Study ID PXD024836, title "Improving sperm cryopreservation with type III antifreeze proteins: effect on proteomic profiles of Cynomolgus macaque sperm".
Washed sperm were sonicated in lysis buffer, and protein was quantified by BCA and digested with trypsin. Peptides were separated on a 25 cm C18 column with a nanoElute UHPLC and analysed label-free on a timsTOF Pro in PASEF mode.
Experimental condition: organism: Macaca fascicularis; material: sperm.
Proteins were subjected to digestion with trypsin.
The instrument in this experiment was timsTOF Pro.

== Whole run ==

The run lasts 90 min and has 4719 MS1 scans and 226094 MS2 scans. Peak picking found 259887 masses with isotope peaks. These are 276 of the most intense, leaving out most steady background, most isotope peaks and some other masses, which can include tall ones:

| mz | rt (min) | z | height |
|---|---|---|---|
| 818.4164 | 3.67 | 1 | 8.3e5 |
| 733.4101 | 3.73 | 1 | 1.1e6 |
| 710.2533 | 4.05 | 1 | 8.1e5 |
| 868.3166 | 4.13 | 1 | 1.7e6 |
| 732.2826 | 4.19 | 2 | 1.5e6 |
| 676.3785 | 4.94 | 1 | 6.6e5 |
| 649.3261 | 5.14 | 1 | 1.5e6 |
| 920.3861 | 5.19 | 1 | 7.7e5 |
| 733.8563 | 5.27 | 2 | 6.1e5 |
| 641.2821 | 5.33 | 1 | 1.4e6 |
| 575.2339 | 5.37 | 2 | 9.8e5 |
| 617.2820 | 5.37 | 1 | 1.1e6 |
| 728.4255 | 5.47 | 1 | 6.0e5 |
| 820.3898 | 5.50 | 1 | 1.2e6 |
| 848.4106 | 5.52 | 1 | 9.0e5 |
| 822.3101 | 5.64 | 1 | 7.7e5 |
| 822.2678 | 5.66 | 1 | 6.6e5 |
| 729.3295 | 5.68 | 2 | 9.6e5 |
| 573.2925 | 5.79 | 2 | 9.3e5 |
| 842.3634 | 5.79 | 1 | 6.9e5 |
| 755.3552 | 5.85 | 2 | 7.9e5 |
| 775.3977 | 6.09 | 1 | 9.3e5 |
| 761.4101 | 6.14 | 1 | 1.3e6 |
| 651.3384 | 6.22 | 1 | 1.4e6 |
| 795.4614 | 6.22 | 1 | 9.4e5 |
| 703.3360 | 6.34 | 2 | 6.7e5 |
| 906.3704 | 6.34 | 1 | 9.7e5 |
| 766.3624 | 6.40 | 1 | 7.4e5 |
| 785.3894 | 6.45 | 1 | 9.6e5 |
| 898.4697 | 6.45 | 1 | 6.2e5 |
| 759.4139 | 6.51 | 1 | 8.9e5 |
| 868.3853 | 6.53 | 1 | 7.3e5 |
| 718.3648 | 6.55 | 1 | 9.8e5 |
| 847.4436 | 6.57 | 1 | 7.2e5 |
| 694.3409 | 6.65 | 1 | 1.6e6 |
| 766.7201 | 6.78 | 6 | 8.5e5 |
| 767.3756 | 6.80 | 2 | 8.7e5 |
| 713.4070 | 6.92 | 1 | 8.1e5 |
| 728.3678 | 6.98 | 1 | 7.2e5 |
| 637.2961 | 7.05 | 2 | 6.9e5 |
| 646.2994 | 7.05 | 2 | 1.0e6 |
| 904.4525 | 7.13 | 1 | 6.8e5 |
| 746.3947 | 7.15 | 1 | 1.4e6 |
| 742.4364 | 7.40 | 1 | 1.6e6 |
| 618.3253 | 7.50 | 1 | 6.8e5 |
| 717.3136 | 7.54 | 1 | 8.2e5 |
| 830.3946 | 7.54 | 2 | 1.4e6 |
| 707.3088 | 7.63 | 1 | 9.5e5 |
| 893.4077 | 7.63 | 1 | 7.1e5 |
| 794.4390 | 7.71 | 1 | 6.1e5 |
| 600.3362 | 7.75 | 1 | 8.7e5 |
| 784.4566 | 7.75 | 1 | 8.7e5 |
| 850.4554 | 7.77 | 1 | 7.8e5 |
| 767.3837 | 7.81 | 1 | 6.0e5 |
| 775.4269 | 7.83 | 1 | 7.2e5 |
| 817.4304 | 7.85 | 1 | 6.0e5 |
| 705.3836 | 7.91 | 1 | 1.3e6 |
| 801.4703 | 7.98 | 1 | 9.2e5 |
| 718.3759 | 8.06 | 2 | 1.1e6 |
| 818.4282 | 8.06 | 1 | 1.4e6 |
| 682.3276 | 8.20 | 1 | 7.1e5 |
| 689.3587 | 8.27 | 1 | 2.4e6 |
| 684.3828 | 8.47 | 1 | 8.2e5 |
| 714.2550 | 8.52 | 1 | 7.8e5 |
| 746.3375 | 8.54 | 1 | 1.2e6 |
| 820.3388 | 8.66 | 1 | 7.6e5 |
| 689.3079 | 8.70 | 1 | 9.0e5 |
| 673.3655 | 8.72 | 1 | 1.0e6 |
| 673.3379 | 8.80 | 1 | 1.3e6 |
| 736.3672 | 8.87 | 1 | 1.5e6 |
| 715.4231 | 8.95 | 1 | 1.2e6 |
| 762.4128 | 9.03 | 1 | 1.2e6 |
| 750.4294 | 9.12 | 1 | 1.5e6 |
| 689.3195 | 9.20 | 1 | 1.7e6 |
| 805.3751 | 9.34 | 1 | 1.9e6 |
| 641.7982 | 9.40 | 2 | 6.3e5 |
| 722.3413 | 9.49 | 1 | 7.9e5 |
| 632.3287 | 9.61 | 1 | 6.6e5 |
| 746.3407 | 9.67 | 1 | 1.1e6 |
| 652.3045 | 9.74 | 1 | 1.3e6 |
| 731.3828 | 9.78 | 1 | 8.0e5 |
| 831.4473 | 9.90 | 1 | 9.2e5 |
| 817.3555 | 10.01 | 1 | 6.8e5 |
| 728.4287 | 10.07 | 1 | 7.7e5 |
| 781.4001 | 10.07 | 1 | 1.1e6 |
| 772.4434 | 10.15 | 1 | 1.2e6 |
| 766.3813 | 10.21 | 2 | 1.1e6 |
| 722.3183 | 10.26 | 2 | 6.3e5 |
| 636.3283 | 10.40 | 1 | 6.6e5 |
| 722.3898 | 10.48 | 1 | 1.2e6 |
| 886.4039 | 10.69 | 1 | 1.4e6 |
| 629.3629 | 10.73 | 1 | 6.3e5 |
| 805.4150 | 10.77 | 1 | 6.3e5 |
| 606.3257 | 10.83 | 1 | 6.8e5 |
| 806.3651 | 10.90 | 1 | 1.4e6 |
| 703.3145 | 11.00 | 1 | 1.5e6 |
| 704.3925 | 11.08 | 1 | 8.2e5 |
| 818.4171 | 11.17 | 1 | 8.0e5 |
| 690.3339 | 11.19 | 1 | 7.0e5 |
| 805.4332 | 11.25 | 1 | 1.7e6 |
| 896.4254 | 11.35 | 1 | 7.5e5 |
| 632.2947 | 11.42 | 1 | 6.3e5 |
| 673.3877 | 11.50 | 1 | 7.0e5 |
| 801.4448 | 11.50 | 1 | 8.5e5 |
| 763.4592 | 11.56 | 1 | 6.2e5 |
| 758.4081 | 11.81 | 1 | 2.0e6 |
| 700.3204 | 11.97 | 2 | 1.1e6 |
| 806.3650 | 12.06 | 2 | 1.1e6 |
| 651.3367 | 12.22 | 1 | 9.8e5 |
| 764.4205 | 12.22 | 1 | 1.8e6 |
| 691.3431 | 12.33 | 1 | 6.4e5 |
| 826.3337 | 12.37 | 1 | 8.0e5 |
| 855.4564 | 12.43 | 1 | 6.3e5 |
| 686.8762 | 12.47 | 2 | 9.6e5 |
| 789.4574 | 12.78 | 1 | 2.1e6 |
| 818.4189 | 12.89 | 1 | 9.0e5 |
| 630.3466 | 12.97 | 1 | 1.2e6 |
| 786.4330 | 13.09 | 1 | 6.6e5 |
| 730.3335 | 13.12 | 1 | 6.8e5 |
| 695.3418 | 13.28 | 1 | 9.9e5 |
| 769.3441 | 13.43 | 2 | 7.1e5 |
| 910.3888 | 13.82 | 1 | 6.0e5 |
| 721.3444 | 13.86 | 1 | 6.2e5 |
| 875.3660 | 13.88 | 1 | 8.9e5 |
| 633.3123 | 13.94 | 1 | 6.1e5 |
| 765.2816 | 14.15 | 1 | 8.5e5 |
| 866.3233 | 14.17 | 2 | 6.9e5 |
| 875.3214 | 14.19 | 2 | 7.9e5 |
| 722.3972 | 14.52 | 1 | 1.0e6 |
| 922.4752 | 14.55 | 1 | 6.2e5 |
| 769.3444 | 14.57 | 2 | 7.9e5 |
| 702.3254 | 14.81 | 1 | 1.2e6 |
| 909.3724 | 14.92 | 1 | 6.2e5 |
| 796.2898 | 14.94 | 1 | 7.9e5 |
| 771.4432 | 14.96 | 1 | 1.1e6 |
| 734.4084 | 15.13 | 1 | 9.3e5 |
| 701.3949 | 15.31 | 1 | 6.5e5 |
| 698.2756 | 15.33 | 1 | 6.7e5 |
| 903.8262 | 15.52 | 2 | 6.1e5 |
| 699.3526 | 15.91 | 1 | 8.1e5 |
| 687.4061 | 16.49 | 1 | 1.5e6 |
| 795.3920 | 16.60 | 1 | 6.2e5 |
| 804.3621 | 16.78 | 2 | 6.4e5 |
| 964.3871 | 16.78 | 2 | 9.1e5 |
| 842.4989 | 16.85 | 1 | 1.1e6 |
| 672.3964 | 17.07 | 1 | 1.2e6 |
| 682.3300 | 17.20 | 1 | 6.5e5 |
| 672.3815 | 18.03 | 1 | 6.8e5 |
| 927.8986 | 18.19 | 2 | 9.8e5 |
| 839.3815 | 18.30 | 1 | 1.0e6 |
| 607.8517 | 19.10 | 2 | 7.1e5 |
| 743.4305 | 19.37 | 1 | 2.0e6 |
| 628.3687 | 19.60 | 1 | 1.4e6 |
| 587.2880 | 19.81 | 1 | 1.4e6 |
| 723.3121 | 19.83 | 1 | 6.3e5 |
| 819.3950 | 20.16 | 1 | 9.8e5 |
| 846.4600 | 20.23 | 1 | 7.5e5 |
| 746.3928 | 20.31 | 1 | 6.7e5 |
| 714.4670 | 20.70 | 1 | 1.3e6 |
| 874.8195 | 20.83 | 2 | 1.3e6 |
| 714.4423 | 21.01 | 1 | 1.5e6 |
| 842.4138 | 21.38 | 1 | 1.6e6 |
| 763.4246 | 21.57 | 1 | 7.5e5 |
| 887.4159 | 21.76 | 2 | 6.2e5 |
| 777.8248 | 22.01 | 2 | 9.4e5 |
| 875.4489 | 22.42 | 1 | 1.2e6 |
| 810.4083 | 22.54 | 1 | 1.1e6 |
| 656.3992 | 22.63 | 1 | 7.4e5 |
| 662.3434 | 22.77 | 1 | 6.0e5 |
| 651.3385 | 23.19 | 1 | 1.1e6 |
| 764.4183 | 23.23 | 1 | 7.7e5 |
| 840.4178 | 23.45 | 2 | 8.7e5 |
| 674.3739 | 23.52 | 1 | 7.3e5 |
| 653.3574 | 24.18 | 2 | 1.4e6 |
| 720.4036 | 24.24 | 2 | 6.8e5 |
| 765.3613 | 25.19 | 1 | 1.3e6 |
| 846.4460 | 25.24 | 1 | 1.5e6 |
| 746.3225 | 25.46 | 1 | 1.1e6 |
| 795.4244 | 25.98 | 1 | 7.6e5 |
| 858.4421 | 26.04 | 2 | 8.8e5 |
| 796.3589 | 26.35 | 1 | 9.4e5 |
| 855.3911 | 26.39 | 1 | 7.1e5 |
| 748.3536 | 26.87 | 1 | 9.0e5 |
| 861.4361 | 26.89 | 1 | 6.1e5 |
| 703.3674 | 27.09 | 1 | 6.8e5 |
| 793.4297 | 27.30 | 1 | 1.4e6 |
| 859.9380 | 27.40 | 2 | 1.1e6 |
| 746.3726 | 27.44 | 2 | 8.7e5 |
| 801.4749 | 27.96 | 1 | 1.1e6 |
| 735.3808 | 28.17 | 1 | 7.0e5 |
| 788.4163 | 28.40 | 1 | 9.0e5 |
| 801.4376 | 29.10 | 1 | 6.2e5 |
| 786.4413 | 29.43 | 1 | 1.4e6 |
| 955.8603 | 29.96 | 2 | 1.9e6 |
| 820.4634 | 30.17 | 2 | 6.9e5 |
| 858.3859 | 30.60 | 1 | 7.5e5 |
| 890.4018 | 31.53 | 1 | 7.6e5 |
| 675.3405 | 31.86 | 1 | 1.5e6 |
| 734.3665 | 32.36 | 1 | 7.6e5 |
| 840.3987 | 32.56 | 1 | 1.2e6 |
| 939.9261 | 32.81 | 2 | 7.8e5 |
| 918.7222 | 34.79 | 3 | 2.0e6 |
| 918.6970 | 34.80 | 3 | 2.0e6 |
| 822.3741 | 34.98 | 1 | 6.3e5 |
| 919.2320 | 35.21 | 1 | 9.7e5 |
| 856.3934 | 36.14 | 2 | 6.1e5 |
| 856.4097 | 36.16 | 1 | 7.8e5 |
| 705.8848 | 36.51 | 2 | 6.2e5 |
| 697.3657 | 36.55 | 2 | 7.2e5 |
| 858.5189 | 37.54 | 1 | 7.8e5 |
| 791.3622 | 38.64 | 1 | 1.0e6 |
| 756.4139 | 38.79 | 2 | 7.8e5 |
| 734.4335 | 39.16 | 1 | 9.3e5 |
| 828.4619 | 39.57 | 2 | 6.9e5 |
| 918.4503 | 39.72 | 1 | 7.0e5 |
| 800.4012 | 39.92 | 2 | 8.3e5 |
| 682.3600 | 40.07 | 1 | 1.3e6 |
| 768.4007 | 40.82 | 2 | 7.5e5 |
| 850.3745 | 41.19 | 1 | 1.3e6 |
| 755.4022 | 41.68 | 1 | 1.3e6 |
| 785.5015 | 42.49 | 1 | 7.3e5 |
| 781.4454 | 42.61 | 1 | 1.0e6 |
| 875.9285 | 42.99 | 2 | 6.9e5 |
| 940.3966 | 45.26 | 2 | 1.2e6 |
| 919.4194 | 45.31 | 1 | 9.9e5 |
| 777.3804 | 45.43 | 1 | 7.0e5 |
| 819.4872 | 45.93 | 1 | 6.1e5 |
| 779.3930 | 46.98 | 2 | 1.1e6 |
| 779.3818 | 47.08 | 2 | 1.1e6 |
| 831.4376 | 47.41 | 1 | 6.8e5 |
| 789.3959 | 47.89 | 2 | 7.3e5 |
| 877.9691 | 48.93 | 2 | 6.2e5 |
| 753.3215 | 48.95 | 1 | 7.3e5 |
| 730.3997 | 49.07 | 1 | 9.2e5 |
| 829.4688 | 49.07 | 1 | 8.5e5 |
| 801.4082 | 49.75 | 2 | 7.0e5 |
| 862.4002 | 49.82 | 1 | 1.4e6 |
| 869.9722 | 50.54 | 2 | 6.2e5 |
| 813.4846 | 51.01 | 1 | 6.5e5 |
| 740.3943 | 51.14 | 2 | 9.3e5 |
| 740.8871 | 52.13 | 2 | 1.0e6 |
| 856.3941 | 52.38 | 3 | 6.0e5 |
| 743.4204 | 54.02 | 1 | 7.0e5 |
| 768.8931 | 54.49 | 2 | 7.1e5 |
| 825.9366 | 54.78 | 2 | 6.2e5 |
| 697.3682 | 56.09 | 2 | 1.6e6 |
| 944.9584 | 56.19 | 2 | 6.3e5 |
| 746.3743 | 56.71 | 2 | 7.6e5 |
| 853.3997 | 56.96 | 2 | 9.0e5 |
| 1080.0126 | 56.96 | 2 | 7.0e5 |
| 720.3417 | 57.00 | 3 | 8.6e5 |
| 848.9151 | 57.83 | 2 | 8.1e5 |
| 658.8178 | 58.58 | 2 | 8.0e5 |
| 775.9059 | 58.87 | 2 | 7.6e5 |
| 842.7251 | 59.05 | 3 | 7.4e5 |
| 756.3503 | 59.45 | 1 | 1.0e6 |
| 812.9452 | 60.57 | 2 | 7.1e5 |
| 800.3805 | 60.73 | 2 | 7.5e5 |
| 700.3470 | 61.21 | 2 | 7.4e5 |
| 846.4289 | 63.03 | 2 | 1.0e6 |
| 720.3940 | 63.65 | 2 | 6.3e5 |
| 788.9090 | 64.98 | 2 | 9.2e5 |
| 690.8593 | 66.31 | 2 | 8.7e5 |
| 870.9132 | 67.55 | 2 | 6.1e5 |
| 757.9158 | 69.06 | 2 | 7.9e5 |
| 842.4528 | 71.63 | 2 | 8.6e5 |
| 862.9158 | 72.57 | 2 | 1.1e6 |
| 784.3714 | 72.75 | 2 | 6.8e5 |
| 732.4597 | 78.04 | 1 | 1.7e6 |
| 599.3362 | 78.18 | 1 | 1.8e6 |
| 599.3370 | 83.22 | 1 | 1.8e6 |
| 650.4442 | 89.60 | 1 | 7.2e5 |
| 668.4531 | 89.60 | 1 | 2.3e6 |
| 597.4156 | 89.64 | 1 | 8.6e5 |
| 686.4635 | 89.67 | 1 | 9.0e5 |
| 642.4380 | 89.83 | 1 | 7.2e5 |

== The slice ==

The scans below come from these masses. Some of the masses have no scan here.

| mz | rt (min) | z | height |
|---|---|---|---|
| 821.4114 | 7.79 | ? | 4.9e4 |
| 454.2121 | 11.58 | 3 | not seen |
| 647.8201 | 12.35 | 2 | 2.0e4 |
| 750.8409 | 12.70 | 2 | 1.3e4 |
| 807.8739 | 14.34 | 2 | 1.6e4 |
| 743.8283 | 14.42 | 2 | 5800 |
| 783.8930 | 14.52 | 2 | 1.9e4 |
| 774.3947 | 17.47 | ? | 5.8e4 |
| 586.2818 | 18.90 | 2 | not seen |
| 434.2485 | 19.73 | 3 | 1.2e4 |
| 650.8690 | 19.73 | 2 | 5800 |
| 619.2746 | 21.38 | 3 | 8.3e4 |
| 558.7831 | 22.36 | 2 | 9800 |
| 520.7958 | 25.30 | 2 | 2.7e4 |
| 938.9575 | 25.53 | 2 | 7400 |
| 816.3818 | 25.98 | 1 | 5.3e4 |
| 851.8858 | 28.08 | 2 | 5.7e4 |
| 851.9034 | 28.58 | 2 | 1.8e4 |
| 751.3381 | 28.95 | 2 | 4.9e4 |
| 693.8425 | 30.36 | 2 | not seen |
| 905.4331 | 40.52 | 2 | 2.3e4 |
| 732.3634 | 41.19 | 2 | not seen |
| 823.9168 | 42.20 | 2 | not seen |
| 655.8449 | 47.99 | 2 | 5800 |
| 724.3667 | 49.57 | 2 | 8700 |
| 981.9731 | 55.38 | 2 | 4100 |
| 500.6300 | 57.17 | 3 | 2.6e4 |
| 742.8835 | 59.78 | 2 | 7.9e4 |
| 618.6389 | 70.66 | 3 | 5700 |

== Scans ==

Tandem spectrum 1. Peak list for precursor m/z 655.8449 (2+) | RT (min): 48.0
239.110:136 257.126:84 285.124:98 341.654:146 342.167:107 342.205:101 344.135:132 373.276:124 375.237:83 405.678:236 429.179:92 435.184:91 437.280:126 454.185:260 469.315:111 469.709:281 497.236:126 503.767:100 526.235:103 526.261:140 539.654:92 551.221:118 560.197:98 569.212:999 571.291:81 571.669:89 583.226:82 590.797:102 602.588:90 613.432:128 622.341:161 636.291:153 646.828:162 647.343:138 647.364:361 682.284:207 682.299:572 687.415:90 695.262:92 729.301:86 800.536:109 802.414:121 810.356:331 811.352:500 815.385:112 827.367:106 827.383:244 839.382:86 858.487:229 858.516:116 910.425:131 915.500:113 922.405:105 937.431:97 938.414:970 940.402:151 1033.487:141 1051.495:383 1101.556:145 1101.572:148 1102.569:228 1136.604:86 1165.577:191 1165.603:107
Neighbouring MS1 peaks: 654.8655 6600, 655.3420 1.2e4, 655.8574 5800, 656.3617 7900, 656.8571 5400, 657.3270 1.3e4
Best candidate: unknown

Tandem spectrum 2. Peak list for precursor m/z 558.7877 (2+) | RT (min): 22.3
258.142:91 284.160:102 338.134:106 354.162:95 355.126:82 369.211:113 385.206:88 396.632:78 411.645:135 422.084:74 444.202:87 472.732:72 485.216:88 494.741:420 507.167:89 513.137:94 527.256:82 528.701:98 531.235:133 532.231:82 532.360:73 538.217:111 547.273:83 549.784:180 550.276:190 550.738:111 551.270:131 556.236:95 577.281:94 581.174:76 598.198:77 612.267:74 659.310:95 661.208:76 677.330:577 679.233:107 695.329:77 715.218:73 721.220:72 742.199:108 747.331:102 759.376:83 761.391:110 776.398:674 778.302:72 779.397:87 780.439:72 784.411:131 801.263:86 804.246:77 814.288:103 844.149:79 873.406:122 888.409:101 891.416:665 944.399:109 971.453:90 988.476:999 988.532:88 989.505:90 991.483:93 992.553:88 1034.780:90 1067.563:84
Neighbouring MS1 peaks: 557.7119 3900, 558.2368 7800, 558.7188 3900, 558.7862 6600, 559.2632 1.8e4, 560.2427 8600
Best candidate: KPDVTQSWR - secure
Peak labels:
| m/z | ion |
|---|---|
| 988.476 | y8 |
| 776.398 | y6 |
| 891.416 | y7 |
| 677.330 | y5 |
| 494.741 | y8++ |
| 550.276 | p-NH3++ |
| 549.784 | p-H2O++ |
| 873.406 | y7-H2O |
| 971.453 | y8-NH3 |
| 444.202 | int. DVTQ |
| 759.376 | y6-NH3 |

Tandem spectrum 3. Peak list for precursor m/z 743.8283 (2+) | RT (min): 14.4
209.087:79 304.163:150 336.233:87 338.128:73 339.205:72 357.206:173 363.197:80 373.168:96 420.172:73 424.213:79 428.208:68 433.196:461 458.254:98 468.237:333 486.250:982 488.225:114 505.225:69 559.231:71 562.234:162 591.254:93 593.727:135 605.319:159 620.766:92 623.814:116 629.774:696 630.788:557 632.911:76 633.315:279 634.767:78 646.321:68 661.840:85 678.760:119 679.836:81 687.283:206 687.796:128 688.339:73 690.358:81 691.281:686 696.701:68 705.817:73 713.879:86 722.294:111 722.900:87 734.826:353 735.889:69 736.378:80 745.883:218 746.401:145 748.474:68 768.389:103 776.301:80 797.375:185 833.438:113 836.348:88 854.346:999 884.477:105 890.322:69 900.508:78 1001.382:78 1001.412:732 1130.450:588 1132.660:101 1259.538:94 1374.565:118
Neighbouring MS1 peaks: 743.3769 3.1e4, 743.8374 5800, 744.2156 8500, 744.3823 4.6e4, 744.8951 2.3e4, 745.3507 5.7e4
Best candidate: LDKEFYEEEER - secure
Peak labels:
| m/z | ion |
|---|---|
| 854.346 | y6 |
| 486.250 | b4 |
| 1001.412 | y7 |
| 629.774 | y9++ |
| 691.281 | y5 |
| 1130.450 | y8 |
| 433.196 | y3 |
| 734.826 | p-H2O++ |
| 468.237 | b4-H2O |
| 633.315 | b5 |
| 687.283 | y10++ |
| 357.206 | b3 |
| 562.234 | y4 |
| 605.319 | a5 |
| 304.163 | y2 |
| 458.254 | a4 |
| 373.168 | int. DKE |
| 620.766 | y9-H2O++ |
| 339.205 | b3-H2O |

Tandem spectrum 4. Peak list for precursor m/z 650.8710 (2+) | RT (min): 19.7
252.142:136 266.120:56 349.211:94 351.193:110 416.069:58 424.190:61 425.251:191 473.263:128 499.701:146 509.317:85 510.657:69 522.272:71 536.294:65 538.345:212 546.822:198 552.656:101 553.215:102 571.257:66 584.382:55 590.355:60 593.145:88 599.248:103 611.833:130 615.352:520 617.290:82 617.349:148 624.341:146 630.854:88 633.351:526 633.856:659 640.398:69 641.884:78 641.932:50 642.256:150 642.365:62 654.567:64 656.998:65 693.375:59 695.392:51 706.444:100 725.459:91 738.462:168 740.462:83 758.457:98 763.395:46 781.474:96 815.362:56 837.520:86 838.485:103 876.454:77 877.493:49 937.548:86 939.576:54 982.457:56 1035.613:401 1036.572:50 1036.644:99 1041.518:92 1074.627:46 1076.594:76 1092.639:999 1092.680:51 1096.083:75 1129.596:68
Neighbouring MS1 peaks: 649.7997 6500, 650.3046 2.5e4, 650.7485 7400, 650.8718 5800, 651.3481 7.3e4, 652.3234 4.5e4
Best candidate: AHGPTVSLLLHR - secure
Peak labels:
| m/z | ion |
|---|---|
| 1092.639 | y10 |
| 615.352 | y11++ |
| 1035.613 | y9 |
| 538.345 | y4 |
| 546.822 | y10++ |
| 425.251 | y3 |
| 738.462 | y6 |
| 837.520 | y7 |
| 509.317 | y9-H2O++ |
| 641.884 | p-H2O++ |
| 642.365 | p-NH3++ |
| 266.120 | b3 |
| 763.395 | b8 |
| 1074.627 | y10-H2O |

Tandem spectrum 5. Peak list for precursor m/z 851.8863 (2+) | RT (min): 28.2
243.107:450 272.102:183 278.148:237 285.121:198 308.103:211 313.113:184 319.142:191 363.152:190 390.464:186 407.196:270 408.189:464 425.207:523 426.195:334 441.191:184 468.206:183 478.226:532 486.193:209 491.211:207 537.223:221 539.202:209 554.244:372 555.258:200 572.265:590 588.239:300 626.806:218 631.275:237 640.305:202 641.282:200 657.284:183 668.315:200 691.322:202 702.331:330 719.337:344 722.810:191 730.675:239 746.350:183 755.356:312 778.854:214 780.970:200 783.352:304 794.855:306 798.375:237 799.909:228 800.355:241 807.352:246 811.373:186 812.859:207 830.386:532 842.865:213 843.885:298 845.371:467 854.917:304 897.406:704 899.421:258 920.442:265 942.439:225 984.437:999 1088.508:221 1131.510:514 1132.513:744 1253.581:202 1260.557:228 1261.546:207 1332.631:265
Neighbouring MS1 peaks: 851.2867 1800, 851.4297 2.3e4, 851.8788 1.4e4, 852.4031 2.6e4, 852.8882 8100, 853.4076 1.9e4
Best candidate: NQSLEFSTM(ox)K(carb)AEMK - probable
Peak labels:
| m/z | ion |
|---|---|
| 984.437 | y8 |
| 897.406 | y7 |
| 572.265 | b5 |
| 478.226 | y4 |
| 425.207 | b4-H2O |
| 1131.510 | y9 |
| 243.107 | b2 |
| 554.244 | b5-H2O |
| 719.337 | b6 |
| 426.195 | b4-NH3 |
| 794.855 | y13++ |
| 407.196 | y3 |
| 920.442 | y8-CH4SO |
| 278.148 | y2 |
| 1260.557 | y10 |
| 778.854 | b13++ |
| 313.113 | b3-NH3 |

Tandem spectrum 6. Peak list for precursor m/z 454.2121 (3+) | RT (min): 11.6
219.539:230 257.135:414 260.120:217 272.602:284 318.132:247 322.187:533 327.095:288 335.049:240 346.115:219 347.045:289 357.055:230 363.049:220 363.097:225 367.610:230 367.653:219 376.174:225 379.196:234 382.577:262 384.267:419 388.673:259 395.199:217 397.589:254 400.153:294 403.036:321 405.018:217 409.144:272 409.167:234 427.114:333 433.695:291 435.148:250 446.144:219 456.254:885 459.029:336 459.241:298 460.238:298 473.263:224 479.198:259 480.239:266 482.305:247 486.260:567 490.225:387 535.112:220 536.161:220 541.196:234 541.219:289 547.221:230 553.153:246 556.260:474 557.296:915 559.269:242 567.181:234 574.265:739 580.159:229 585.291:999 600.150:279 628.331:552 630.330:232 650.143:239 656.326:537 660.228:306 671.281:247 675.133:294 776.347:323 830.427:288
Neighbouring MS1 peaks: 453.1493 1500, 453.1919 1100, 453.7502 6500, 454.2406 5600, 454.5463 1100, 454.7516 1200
Best candidate: AIRDEAMDHFR - secure
Peak labels:
| m/z | ion |
|---|---|
| 585.291 | b5 |
| 557.296 | a5 |
| 456.254 | b4 |
| 574.265 | y4 |
| 628.331 | a6 |
| 656.326 | b6 |
| 322.187 | y2 |
| 556.260 | y4-H2O |
| 776.347 | y6 |
| 459.241 | y3 |
| 400.153 | int. DHF |
| 388.673 | y6++ |

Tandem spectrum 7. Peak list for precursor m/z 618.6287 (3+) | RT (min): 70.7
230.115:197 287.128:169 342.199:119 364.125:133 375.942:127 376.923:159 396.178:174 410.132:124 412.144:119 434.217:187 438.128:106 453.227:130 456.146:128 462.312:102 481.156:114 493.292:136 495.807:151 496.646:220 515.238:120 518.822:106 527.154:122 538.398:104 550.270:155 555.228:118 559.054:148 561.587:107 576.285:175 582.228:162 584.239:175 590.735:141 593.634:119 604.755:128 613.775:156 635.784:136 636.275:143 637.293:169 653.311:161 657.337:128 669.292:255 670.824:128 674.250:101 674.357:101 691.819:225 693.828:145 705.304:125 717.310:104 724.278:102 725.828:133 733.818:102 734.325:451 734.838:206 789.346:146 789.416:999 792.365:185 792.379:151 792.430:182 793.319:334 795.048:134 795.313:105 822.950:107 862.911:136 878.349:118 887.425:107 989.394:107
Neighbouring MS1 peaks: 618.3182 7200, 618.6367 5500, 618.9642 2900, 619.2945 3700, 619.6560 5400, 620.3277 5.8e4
Best candidate: not identified

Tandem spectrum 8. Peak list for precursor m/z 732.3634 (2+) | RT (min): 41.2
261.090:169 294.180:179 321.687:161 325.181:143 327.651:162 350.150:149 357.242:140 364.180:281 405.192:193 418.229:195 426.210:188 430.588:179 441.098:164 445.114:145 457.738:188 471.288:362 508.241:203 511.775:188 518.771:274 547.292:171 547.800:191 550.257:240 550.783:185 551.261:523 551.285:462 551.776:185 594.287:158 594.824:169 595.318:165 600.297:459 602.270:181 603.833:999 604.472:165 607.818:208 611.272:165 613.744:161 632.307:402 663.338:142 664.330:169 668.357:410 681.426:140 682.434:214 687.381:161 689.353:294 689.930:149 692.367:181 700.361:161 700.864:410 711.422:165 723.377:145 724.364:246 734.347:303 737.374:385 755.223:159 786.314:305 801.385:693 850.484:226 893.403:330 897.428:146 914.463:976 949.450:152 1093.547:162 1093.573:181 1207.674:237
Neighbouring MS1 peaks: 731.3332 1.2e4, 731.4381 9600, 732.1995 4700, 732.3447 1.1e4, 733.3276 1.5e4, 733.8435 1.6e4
Best candidate: SLYWLHELQM(ox)K - secure
Peak labels:
| m/z | ion |
|---|---|
| 914.463 | y7 |
| 801.385 | y6 |
| 632.307 | y9++ |
| 471.288 | y4-CH4SO |
| 364.180 | b3 |
| 550.257 | b4 |
| 457.738 | y7++ |
| 550.783 | y8++ |
| 664.330 | y5 |
| 700.361 | p-CH4SO++ |
| 897.428 | y7-NH3 |
| 723.377 | p-H2O++ |
| 663.338 | b5 |

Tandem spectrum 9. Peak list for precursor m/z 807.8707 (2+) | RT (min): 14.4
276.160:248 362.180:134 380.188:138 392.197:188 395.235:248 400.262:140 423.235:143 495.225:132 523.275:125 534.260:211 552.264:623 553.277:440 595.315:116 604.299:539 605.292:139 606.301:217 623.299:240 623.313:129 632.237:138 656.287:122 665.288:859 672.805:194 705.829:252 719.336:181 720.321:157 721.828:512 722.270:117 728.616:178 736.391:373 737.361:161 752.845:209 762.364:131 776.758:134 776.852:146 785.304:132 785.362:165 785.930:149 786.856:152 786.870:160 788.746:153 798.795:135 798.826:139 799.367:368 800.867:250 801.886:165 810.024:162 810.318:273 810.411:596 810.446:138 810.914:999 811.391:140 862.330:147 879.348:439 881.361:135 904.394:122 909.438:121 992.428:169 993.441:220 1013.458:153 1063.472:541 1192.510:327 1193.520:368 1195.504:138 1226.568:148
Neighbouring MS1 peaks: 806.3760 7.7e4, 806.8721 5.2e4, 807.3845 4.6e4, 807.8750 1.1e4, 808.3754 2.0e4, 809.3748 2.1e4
Best candidate: TAIHEALC(cam)DNVDTR - secure
Peak labels:
| m/z | ion |
|---|---|
| 665.288 | y11++ |
| 552.264 | b5 |
| 1063.472 | y9 |
| 604.299 | y5 |
| 721.828 | y12++ |
| 879.348 | y7 |
| 736.391 | b7 |
| 799.367 | p-NH3++ |
| 1193.520 | y10 isotope |
| 1192.510 | y10 |
| 276.160 | y2 |
| 395.235 | a4 |
| 993.441 | b9-H2O |
| 534.260 | b5-H2O |
| 719.336 | y6 |
| 992.428 | y8 |
| 862.330 | y7-NH3 |
| 423.235 | b4 |
| 605.292 | b6-H2O |
| 380.188 | int. IHE |
| 362.180 | int. IHE-H2O |
| 623.313 | b6 |
| 656.287 | y11-H2O++ |
| 595.315 | a6 |

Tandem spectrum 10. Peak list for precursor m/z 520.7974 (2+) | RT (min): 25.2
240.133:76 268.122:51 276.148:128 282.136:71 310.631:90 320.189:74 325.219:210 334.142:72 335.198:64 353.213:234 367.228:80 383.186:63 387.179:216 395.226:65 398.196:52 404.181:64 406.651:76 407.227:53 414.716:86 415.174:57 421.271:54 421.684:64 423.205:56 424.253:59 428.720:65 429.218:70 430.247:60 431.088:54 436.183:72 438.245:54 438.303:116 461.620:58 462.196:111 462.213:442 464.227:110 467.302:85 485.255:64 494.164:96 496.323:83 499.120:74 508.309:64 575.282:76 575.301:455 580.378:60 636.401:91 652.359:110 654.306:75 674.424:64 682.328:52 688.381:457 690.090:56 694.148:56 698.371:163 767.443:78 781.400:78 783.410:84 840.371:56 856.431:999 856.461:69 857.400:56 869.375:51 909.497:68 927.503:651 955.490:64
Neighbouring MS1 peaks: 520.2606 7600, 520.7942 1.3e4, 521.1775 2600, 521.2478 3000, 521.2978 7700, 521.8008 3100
Best candidate: LVS(-h2o)ALIGEEK - probable
Peak labels:
| m/z | ion |
|---|---|
| 927.503 | y9 |
| 688.381 | y6 |
| 575.301 | y5 |
| 462.213 | y4 |
| 353.213 | b4 |
| 387.179 | y3-H2O |
| 325.219 | a4 |
| 276.148 | y2 |
| 636.401 | b7 |
| 414.716 | y8++ |
| 367.228 | int. S(-h2o)ALI |
| 240.133 | int. VS(-h2o)A |
| 909.497 | y9-H2O |
| 335.198 | b4-H2O |

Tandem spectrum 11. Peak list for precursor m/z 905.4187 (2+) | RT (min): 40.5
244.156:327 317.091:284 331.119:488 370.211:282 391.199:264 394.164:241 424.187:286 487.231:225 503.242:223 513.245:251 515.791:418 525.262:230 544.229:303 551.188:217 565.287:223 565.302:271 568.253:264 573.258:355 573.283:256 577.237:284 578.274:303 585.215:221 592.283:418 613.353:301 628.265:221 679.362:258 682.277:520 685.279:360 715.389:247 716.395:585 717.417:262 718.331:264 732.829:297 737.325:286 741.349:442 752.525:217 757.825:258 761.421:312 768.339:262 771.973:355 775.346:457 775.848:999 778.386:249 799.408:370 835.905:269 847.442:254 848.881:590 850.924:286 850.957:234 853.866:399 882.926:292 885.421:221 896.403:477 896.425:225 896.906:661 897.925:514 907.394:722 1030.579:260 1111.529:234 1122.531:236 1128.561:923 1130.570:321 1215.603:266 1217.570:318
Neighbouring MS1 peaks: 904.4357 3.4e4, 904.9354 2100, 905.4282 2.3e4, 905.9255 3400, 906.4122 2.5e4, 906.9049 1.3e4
Best candidate: LFSSC(cam)SPQGMVLDGSPK - favoured
Peak labels:
| m/z | ion |
|---|---|
| 1128.561 | y11 |
| 907.394 | b8 |
| 896.906 | p-NH3++ |
| 848.881 | y16++ |
| 682.277 | b6 |
| 775.346 | y15++ |
| 577.237 | b5-H2O |
| 370.211 | y4-H2O |
| 1215.603 | y12 |
| 513.245 | int. PQGMV |
| 715.389 | y7 |
| 1111.529 | y11-NH3 |
| 896.425 | p-H2O++ |
| 503.242 | y5 |

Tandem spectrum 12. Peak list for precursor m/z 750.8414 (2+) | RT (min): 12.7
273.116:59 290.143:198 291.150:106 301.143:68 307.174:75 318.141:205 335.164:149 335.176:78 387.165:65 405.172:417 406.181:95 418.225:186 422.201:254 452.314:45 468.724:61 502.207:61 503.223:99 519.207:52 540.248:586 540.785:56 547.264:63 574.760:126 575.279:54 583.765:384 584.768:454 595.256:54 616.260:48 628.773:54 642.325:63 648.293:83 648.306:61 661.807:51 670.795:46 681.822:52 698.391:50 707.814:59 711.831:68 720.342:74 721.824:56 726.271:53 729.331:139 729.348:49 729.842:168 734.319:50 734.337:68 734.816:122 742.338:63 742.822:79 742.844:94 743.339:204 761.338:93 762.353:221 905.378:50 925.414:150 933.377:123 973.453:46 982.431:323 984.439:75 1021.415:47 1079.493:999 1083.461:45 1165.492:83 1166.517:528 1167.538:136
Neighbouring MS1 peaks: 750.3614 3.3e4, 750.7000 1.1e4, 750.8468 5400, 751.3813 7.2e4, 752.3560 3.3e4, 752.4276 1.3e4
Best candidate: K(carb)YSPGYNTEVGDK - favoured; (carb)-KYSPGYNTEVGDK - outside chance
Localization is not certain.
Peak labels, taking the likeliest candidate:
| m/z | ion |
|---|---|
| 1079.493 | y10 |
| 540.248 | y10++ |
| 1166.517 | y11 |
| 405.172 | b3-NH3 |
| 583.765 | y11++ |
| 982.431 | y9 |
| 422.201 | b3 |
| 762.353 | y7 |
| 318.141 | b2-NH3 |
| 418.225 | y4 |
| 925.414 | y8 |
| 335.164 | b2 |
| 574.760 | y11-H2O++ |
| 742.844 | p-NH3++ isotope |
| 1165.492 | b10-NH3 |
| 307.174 | a2 |
| 301.143 | y3-H2O |
| 742.338 | p-NH3++ |
| 547.264 | y5 |
| 648.306 | y6 |
| 1083.461 | b9 |

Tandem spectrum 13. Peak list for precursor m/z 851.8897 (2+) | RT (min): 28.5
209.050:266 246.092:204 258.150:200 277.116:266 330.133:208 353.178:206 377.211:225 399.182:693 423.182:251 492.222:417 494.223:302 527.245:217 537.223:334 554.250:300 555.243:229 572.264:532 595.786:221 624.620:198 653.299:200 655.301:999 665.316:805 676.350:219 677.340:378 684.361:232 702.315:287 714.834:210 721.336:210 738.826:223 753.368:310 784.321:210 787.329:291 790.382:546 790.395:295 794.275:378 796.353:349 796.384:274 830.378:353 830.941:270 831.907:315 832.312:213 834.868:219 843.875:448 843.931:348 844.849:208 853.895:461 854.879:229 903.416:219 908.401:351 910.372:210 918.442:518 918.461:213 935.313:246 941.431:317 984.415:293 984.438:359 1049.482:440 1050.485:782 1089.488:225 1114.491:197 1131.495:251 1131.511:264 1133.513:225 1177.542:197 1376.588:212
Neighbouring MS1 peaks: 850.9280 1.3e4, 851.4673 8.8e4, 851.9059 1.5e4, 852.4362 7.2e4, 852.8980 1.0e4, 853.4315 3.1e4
Best candidate: NQSLEFSTMK(carb)AEM(ox)K - uncertain
Peak labels:
| m/z | ion |
|---|---|
| 665.316 | y5 |
| 572.264 | b5 |
| 984.438 | y8 |
| 796.353 | y6 |
| 494.223 | y4 |
| 554.250 | b5-H2O |
| 702.315 | b6-NH3 |
| 277.116 | y2-NH3 |
| 1131.511 | y9 |
| 423.182 | y3 |
| 555.243 | b5-NH3 |
| 330.133 | b3 |
| 1114.491 | y9-NH3 |

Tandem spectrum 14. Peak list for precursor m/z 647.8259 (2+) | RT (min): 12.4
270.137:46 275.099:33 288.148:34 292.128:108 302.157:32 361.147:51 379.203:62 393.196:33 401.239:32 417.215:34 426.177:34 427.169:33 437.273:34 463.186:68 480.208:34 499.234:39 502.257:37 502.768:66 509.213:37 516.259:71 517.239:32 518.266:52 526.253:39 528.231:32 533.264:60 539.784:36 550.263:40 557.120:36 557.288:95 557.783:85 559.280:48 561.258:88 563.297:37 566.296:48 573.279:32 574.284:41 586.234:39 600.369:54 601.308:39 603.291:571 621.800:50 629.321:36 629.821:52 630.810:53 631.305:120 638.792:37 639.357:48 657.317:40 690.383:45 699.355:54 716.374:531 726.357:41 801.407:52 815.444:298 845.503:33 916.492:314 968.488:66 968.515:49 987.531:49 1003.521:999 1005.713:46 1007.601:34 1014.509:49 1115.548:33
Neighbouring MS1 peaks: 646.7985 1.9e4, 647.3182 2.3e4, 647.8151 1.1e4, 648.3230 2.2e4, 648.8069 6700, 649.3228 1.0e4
Best candidate: YQSTVISHGFR - secure
Peak labels:
| m/z | ion |
|---|---|
| 1003.521 | y9 |
| 603.291 | y5 |
| 716.374 | y6 |
| 916.492 | y8 |
| 815.444 | y7 |
| 292.128 | b2 |
| 557.288 | y10-H2O++ |
| 561.258 | b5-H2O |
| 557.783 | y10-NH3++ |
| 516.259 | y4 |
| 463.186 | b4-NH3 |
| 379.203 | y3 |
| 699.355 | y6-NH3 |
| 361.147 | b3-H2O |
| 566.296 | y10++ |
| 499.234 | y4-NH3 |
| 502.257 | y9++ |
| 480.208 | b4 |
| 275.099 | b2-NH3 |
| 302.157 | y5++ |

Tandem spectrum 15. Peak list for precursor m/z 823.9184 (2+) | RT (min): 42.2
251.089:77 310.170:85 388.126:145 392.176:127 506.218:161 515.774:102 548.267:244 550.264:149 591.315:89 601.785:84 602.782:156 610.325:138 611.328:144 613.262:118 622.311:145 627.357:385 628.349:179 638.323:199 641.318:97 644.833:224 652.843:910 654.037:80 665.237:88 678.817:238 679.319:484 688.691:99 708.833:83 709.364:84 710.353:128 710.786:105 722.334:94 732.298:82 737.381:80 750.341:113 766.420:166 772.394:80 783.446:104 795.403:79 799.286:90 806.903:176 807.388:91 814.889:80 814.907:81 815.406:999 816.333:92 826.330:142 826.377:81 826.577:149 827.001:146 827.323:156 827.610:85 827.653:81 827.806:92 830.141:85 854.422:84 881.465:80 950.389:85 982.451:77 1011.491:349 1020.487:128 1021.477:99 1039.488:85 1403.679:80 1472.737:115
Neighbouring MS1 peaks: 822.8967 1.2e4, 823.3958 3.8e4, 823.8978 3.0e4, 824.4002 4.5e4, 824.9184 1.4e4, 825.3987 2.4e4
Best candidate: NIDYLMNRPQNLR - secure
Peak labels:
| m/z | ion |
|---|---|
| 815.406 | p-NH3++ |
| 652.843 | y10++ |
| 627.357 | y5 |
| 1011.491 | y8-NH3 |
| 766.420 | y6-NH3 |
| 506.218 | b4 |
| 550.264 | b9-H2O++ |
| 610.325 | y5-NH3 |
| 710.353 | y11++ |
| 1020.487 | b8 |
| 392.176 | int. IDY |
| 1472.737 | b12 |
| 750.341 | b6 |
| 783.446 | y6 |
| 814.907 | p-H2O++ |

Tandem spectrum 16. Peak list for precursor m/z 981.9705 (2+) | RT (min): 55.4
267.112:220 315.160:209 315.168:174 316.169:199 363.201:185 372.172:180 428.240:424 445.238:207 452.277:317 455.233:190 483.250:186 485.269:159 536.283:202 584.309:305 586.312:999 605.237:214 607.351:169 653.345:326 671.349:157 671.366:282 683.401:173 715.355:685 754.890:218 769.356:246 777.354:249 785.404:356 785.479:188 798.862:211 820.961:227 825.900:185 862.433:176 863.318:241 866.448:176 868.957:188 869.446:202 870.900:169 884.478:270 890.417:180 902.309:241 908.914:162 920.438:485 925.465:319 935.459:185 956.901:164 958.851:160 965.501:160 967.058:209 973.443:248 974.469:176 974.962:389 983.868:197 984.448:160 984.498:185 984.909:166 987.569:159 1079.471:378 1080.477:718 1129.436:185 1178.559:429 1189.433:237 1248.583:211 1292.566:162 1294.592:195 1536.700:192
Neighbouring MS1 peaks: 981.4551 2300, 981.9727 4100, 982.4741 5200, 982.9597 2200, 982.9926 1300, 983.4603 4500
Best candidate: SNILGSVNVC(cam)GFEPDQVK - probable
Peak labels:
| m/z | ion |
|---|---|
| 586.312 | y5 |
| 715.355 | y6 |
| 1178.559 | y10 |
| 428.240 | b4 |
| 1079.471 | y9 |
| 785.404 | b8 |
| 653.345 | b7-H2O |
| 671.366 | b7 |
| 884.478 | b9 |
| 973.443 | p-NH3++ |
| 1248.583 | b12 |
| 862.433 | y7 |
| 315.168 | b3 |
| 1292.566 | y11 |
| 485.269 | b5 |

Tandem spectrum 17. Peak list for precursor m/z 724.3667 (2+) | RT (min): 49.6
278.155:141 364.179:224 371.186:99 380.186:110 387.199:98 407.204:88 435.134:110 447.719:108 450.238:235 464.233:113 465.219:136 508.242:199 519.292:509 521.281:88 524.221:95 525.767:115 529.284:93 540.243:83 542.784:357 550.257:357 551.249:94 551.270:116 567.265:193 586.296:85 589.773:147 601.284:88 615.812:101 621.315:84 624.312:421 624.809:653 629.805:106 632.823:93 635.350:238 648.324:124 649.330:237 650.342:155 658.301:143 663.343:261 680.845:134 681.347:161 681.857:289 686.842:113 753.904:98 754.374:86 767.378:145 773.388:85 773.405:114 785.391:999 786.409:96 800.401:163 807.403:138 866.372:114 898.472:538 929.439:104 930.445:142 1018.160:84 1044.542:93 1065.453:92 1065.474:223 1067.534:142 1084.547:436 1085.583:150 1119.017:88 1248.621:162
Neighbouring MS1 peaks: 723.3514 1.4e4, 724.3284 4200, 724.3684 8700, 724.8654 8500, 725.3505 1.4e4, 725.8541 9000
Compared with scan 8, the neutral mass is about 15.99 Da lighter. The peaks in common include scan 8's b3, b4 and b5. Moved by the same mass, divided by the ion's charge: scan 8's y5 to 648.324, y6 to 785.391, y7 to 898.472, y8++ to 542.784, y9++ to 624.312.
Best candidate: SLYWLHELQMK - secure
Peak labels:
| m/z | ion |
|---|---|
| 785.391 | y6 |
| 898.472 | y7 |
| 519.292 | y4 |
| 1084.547 | y8 |
| 624.312 | y9++ |
| 542.784 | y8++ |
| 550.257 | b4 |
| 663.343 | b5 |
| 635.350 | a5 |
| 364.179 | b3 |
| 800.401 | b6 |
| 681.347 | y10++ isotope |
| 767.378 | y6-H2O |
| 1067.534 | y8-NH3 |
| 278.155 | y2 |
| 465.219 | b7++ |
| 680.845 | y10++ |
| 648.324 | y5 |
| 380.186 | int. LHE |
| 929.439 | b7 |
| 371.186 | int. ELQ |

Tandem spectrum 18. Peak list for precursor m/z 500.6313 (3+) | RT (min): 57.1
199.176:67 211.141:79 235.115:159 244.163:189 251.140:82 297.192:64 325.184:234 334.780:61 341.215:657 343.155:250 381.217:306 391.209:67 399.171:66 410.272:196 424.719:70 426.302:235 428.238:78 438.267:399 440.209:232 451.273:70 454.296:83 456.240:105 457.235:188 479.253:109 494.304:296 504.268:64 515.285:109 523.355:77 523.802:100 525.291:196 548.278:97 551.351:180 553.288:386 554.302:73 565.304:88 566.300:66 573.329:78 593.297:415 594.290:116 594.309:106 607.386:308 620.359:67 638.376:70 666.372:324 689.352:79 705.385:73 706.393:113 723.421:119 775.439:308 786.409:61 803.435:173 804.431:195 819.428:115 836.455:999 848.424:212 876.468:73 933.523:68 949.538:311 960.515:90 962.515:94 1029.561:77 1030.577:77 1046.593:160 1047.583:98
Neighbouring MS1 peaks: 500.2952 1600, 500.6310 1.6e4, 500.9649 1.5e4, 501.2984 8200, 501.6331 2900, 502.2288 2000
Best candidate: LLNIPINDIIHPK - secure
Peak labels:
| m/z | ion |
|---|---|
| 836.455 | y7 |
| 341.215 | b3 |
| 438.267 | int. LNIP |
| 666.372 | int. PINDII |
| 949.538 | y8 |
| 607.386 | y5 |
| 381.217 | y3 |
| 494.304 | y4 |
| 343.155 | int. IND |
| 426.302 | a4 |
| 325.184 | int. NIP |
| 440.209 | int. PIND |
| 244.163 | y2 |
| 551.351 | b5 |
| 1046.593 | y9 |
| 819.428 | y7-NH3 |
| 479.253 | int. DIIH |
| 515.285 | y9-NH3++ |
| 456.240 | int. INDI |
| 523.802 | y9++ |
| 454.296 | b4 |
| 523.355 | a5 |
| 1029.561 | y9-NH3 |
| 876.468 | b8-NH3 |
| 705.385 | y6-NH3 |
| 199.176 | a2 |
| 620.359 | b11-NH3++ |

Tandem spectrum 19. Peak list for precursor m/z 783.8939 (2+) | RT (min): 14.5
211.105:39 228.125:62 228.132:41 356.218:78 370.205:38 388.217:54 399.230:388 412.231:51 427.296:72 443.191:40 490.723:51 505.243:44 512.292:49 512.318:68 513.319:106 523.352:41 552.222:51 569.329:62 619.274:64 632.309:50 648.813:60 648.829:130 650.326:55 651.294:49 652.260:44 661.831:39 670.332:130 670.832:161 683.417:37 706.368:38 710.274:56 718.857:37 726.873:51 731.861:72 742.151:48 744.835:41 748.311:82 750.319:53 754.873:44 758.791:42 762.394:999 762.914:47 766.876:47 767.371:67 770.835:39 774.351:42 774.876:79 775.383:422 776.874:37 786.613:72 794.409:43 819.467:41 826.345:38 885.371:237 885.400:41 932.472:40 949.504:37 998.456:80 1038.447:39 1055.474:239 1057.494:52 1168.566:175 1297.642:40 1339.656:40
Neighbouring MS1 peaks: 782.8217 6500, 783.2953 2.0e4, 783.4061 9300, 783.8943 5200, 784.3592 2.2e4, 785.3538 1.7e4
Best candidate: NIK(carb)LGIHEDSQNR - probable
Peak labels:
| m/z | ion |
|---|---|
| 775.383 | p-NH3++ |
| 399.230 | b3 |
| 1055.474 | y9 |
| 885.371 | y7 |
| 1168.566 | y10 |
| 670.832 | y11++ isotope |
| 670.332 | y11++ |
| 748.311 | y6 |
| 998.456 | y8 |
| 512.318 | b4 |
| 619.274 | y5 |
| 569.329 | b5 |
| 490.723 | y8-H2O++ |
| 726.873 | y12++ |
| 228.132 | b2 |
| 819.467 | b7 |
| 443.191 | y7++ |
| 1339.656 | y11 |
| 211.105 | b2-NH3 |
| 1038.447 | y9-NH3 |

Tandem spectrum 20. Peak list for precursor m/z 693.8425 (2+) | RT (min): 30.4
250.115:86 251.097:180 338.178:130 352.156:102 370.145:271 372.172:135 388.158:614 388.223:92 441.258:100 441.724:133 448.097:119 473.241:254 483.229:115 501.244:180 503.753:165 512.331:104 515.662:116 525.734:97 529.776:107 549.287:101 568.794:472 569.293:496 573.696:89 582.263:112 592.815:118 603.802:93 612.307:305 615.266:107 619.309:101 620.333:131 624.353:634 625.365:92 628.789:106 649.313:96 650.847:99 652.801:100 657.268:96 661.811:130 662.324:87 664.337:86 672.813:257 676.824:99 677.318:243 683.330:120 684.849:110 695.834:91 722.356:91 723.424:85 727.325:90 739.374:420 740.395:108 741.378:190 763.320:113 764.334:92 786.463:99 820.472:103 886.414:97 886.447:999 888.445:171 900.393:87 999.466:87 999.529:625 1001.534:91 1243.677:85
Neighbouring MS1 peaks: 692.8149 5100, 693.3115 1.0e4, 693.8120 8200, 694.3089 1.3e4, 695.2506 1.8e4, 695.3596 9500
Best candidate: YSHLFDHVVNR - secure
Peak labels:
| m/z | ion |
|---|---|
| 886.447 | y7 |
| 624.353 | y5 |
| 999.529 | y8 |
| 388.158 | b3 |
| 569.293 | y9++ isotope |
| 568.794 | y9++ |
| 739.374 | y6 |
| 612.307 | y10++ |
| 370.145 | b3-H2O |
| 251.097 | b2 |
| 501.244 | b4 |
| 338.178 | int. SHL |
| 483.229 | b4-H2O |
| 763.320 | b6 |
| 684.849 | p-H2O++ |
| 352.156 | int. DHV |
| 603.802 | y10-NH3++ |
| 388.223 | y3 |
| 722.356 | y6-NH3 |
| 900.393 | b7 |
| 999.466 | b8 |

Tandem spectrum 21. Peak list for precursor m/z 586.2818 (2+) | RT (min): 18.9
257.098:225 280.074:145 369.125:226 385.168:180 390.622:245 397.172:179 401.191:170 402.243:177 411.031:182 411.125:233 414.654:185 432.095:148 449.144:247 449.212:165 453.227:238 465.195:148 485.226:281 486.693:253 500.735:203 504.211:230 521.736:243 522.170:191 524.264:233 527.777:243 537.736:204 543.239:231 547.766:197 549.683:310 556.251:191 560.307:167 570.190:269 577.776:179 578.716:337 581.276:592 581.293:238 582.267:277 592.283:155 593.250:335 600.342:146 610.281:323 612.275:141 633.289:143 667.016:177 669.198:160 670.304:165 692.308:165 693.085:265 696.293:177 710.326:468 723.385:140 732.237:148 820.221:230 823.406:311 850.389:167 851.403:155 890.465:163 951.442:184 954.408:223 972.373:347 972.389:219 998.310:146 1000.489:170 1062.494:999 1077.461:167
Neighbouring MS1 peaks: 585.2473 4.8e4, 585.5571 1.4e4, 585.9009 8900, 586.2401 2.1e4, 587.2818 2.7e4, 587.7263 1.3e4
Best candidate: HT(-h2o)QLEQMFR - uncertain
Peak labels:
| m/z | ion |
|---|---|
| 710.326 | y5 |
| 823.406 | y6 |
| 453.227 | y3 |
| 581.293 | y4 |
| 577.776 | p-NH3++ |
| 850.389 | b7 |
| 692.308 | y5-H2O |

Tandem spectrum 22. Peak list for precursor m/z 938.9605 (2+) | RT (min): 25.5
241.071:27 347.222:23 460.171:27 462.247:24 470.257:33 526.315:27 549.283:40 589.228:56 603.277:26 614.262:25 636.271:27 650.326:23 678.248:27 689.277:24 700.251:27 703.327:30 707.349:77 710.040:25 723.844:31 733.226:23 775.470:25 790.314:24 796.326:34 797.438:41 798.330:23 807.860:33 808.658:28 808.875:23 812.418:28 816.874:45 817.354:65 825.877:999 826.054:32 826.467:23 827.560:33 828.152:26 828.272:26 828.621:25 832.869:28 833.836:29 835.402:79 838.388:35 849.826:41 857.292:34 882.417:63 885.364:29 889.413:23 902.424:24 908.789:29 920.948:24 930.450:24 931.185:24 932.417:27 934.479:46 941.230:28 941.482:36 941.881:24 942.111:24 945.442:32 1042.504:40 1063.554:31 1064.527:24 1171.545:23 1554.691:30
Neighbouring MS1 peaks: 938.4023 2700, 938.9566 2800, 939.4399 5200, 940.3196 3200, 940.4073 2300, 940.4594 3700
Best candidate: IIPTTC(cam)EQVQGTSDLSK - secure
Peak labels:
| m/z | ion |
|---|---|
| 825.877 | y15++ |
| 835.402 | y8 |
| 707.349 | y7 |
| 817.354 | y15-NH3++ |
| 882.417 | y16++ |
| 934.479 | y9 |
| 816.874 | y15-H2O++ |
| 1042.504 | b9 |
| 549.283 | y5 |
| 526.315 | b5 |
| 930.450 | p-NH3++ |
| 462.247 | y4 |
| 650.326 | y6 |
| 347.222 | y3 |

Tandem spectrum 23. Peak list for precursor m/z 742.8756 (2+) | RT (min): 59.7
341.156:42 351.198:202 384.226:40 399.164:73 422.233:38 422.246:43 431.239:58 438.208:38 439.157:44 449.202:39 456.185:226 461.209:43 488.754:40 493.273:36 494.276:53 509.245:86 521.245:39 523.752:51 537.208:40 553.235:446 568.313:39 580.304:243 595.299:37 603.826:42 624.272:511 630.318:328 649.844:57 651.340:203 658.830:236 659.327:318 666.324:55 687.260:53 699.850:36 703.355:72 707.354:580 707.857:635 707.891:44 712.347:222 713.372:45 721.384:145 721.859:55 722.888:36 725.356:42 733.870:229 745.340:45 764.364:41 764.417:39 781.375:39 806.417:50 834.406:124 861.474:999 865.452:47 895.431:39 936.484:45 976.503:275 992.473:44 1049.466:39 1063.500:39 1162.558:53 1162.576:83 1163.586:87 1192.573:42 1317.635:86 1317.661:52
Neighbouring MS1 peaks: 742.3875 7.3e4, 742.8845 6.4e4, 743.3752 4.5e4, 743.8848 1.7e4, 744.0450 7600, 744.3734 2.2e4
Best candidate: APGPWDPLASAAGFK - secure
Peak labels:
| m/z | ion |
|---|---|
| 861.474 | y9 |
| 707.857 | y14++ isotope |
| 707.354 | y14++ |
| 624.272 | b6 |
| 553.235 | int. PGPWD |
| 630.318 | y12++ |
| 659.327 | y13++ isotope |
| 976.503 | y10 |
| 580.304 | y6 |
| 658.830 | y13++ |
| 733.870 | p-H2O++ |
| 456.185 | int. GPWD |
| 651.340 | y7 |
| 351.198 | y3 |
| 834.406 | b8 |
| 1163.586 | y11 isotope |
| 509.245 | b5 |
| 1162.576 | y11 |
| 399.164 | int. PWD |
| 431.239 | y9++ |
| 806.417 | a8 |
| 992.473 | b10 |
| 341.156 | int. GPW |
| 488.754 | y10++ |
| 764.417 | y8 |
| 1063.500 | b11 |
| 438.208 | int. PGPW |
| 422.233 | y4 |
| 493.273 | y5 |

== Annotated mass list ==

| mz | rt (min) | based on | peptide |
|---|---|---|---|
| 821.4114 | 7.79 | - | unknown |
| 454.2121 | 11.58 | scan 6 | AIRDEAMDHFR |
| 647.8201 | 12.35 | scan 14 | YQSTVISHGFR |
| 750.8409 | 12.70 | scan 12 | K(carb)YSPGYNTEVGDK (site uncertain) |
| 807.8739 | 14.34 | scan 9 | TAIHEALC(cam)DNVDTR |
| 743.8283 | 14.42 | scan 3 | LDKEFYEEEER |
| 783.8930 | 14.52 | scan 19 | NIK(carb)LGIHEDSQNR |
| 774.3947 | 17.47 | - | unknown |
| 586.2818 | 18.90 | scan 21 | HT(-h2o)QLEQMFR (only a guess) |
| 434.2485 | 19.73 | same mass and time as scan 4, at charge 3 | AHGPTVSLLLHR |
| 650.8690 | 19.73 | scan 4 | AHGPTVSLLLHR |
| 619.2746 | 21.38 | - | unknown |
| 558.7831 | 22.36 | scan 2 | KPDVTQSWR |
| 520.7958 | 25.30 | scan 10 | LVS(-h2o)ALIGEEK |
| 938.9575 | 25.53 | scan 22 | IIPTTC(cam)EQVQGTSDLSK |
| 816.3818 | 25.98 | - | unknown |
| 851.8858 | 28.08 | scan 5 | NQSLEFSTM(ox)K(carb)AEMK |
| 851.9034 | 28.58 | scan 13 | NQSLEFSTMK(carb)AEM(ox)K (only a guess) |
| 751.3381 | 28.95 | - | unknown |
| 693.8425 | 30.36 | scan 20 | YSHLFDHVVNR |
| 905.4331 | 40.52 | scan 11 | LFSSC(cam)SPQGMVLDGSPK (uncertain) |
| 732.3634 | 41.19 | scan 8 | SLYWLHELQM(ox)K |
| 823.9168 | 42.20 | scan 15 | NIDYLMNRPQNLR |
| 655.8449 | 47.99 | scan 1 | unknown |
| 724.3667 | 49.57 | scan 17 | SLYWLHELQMK |
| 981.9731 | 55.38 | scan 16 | SNILGSVNVC(cam)GFEPDQVK |
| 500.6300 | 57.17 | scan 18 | LLNIPINDIIHPK |
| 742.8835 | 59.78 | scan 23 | APGPWDPLASAAGFK |
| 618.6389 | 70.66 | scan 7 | unknown |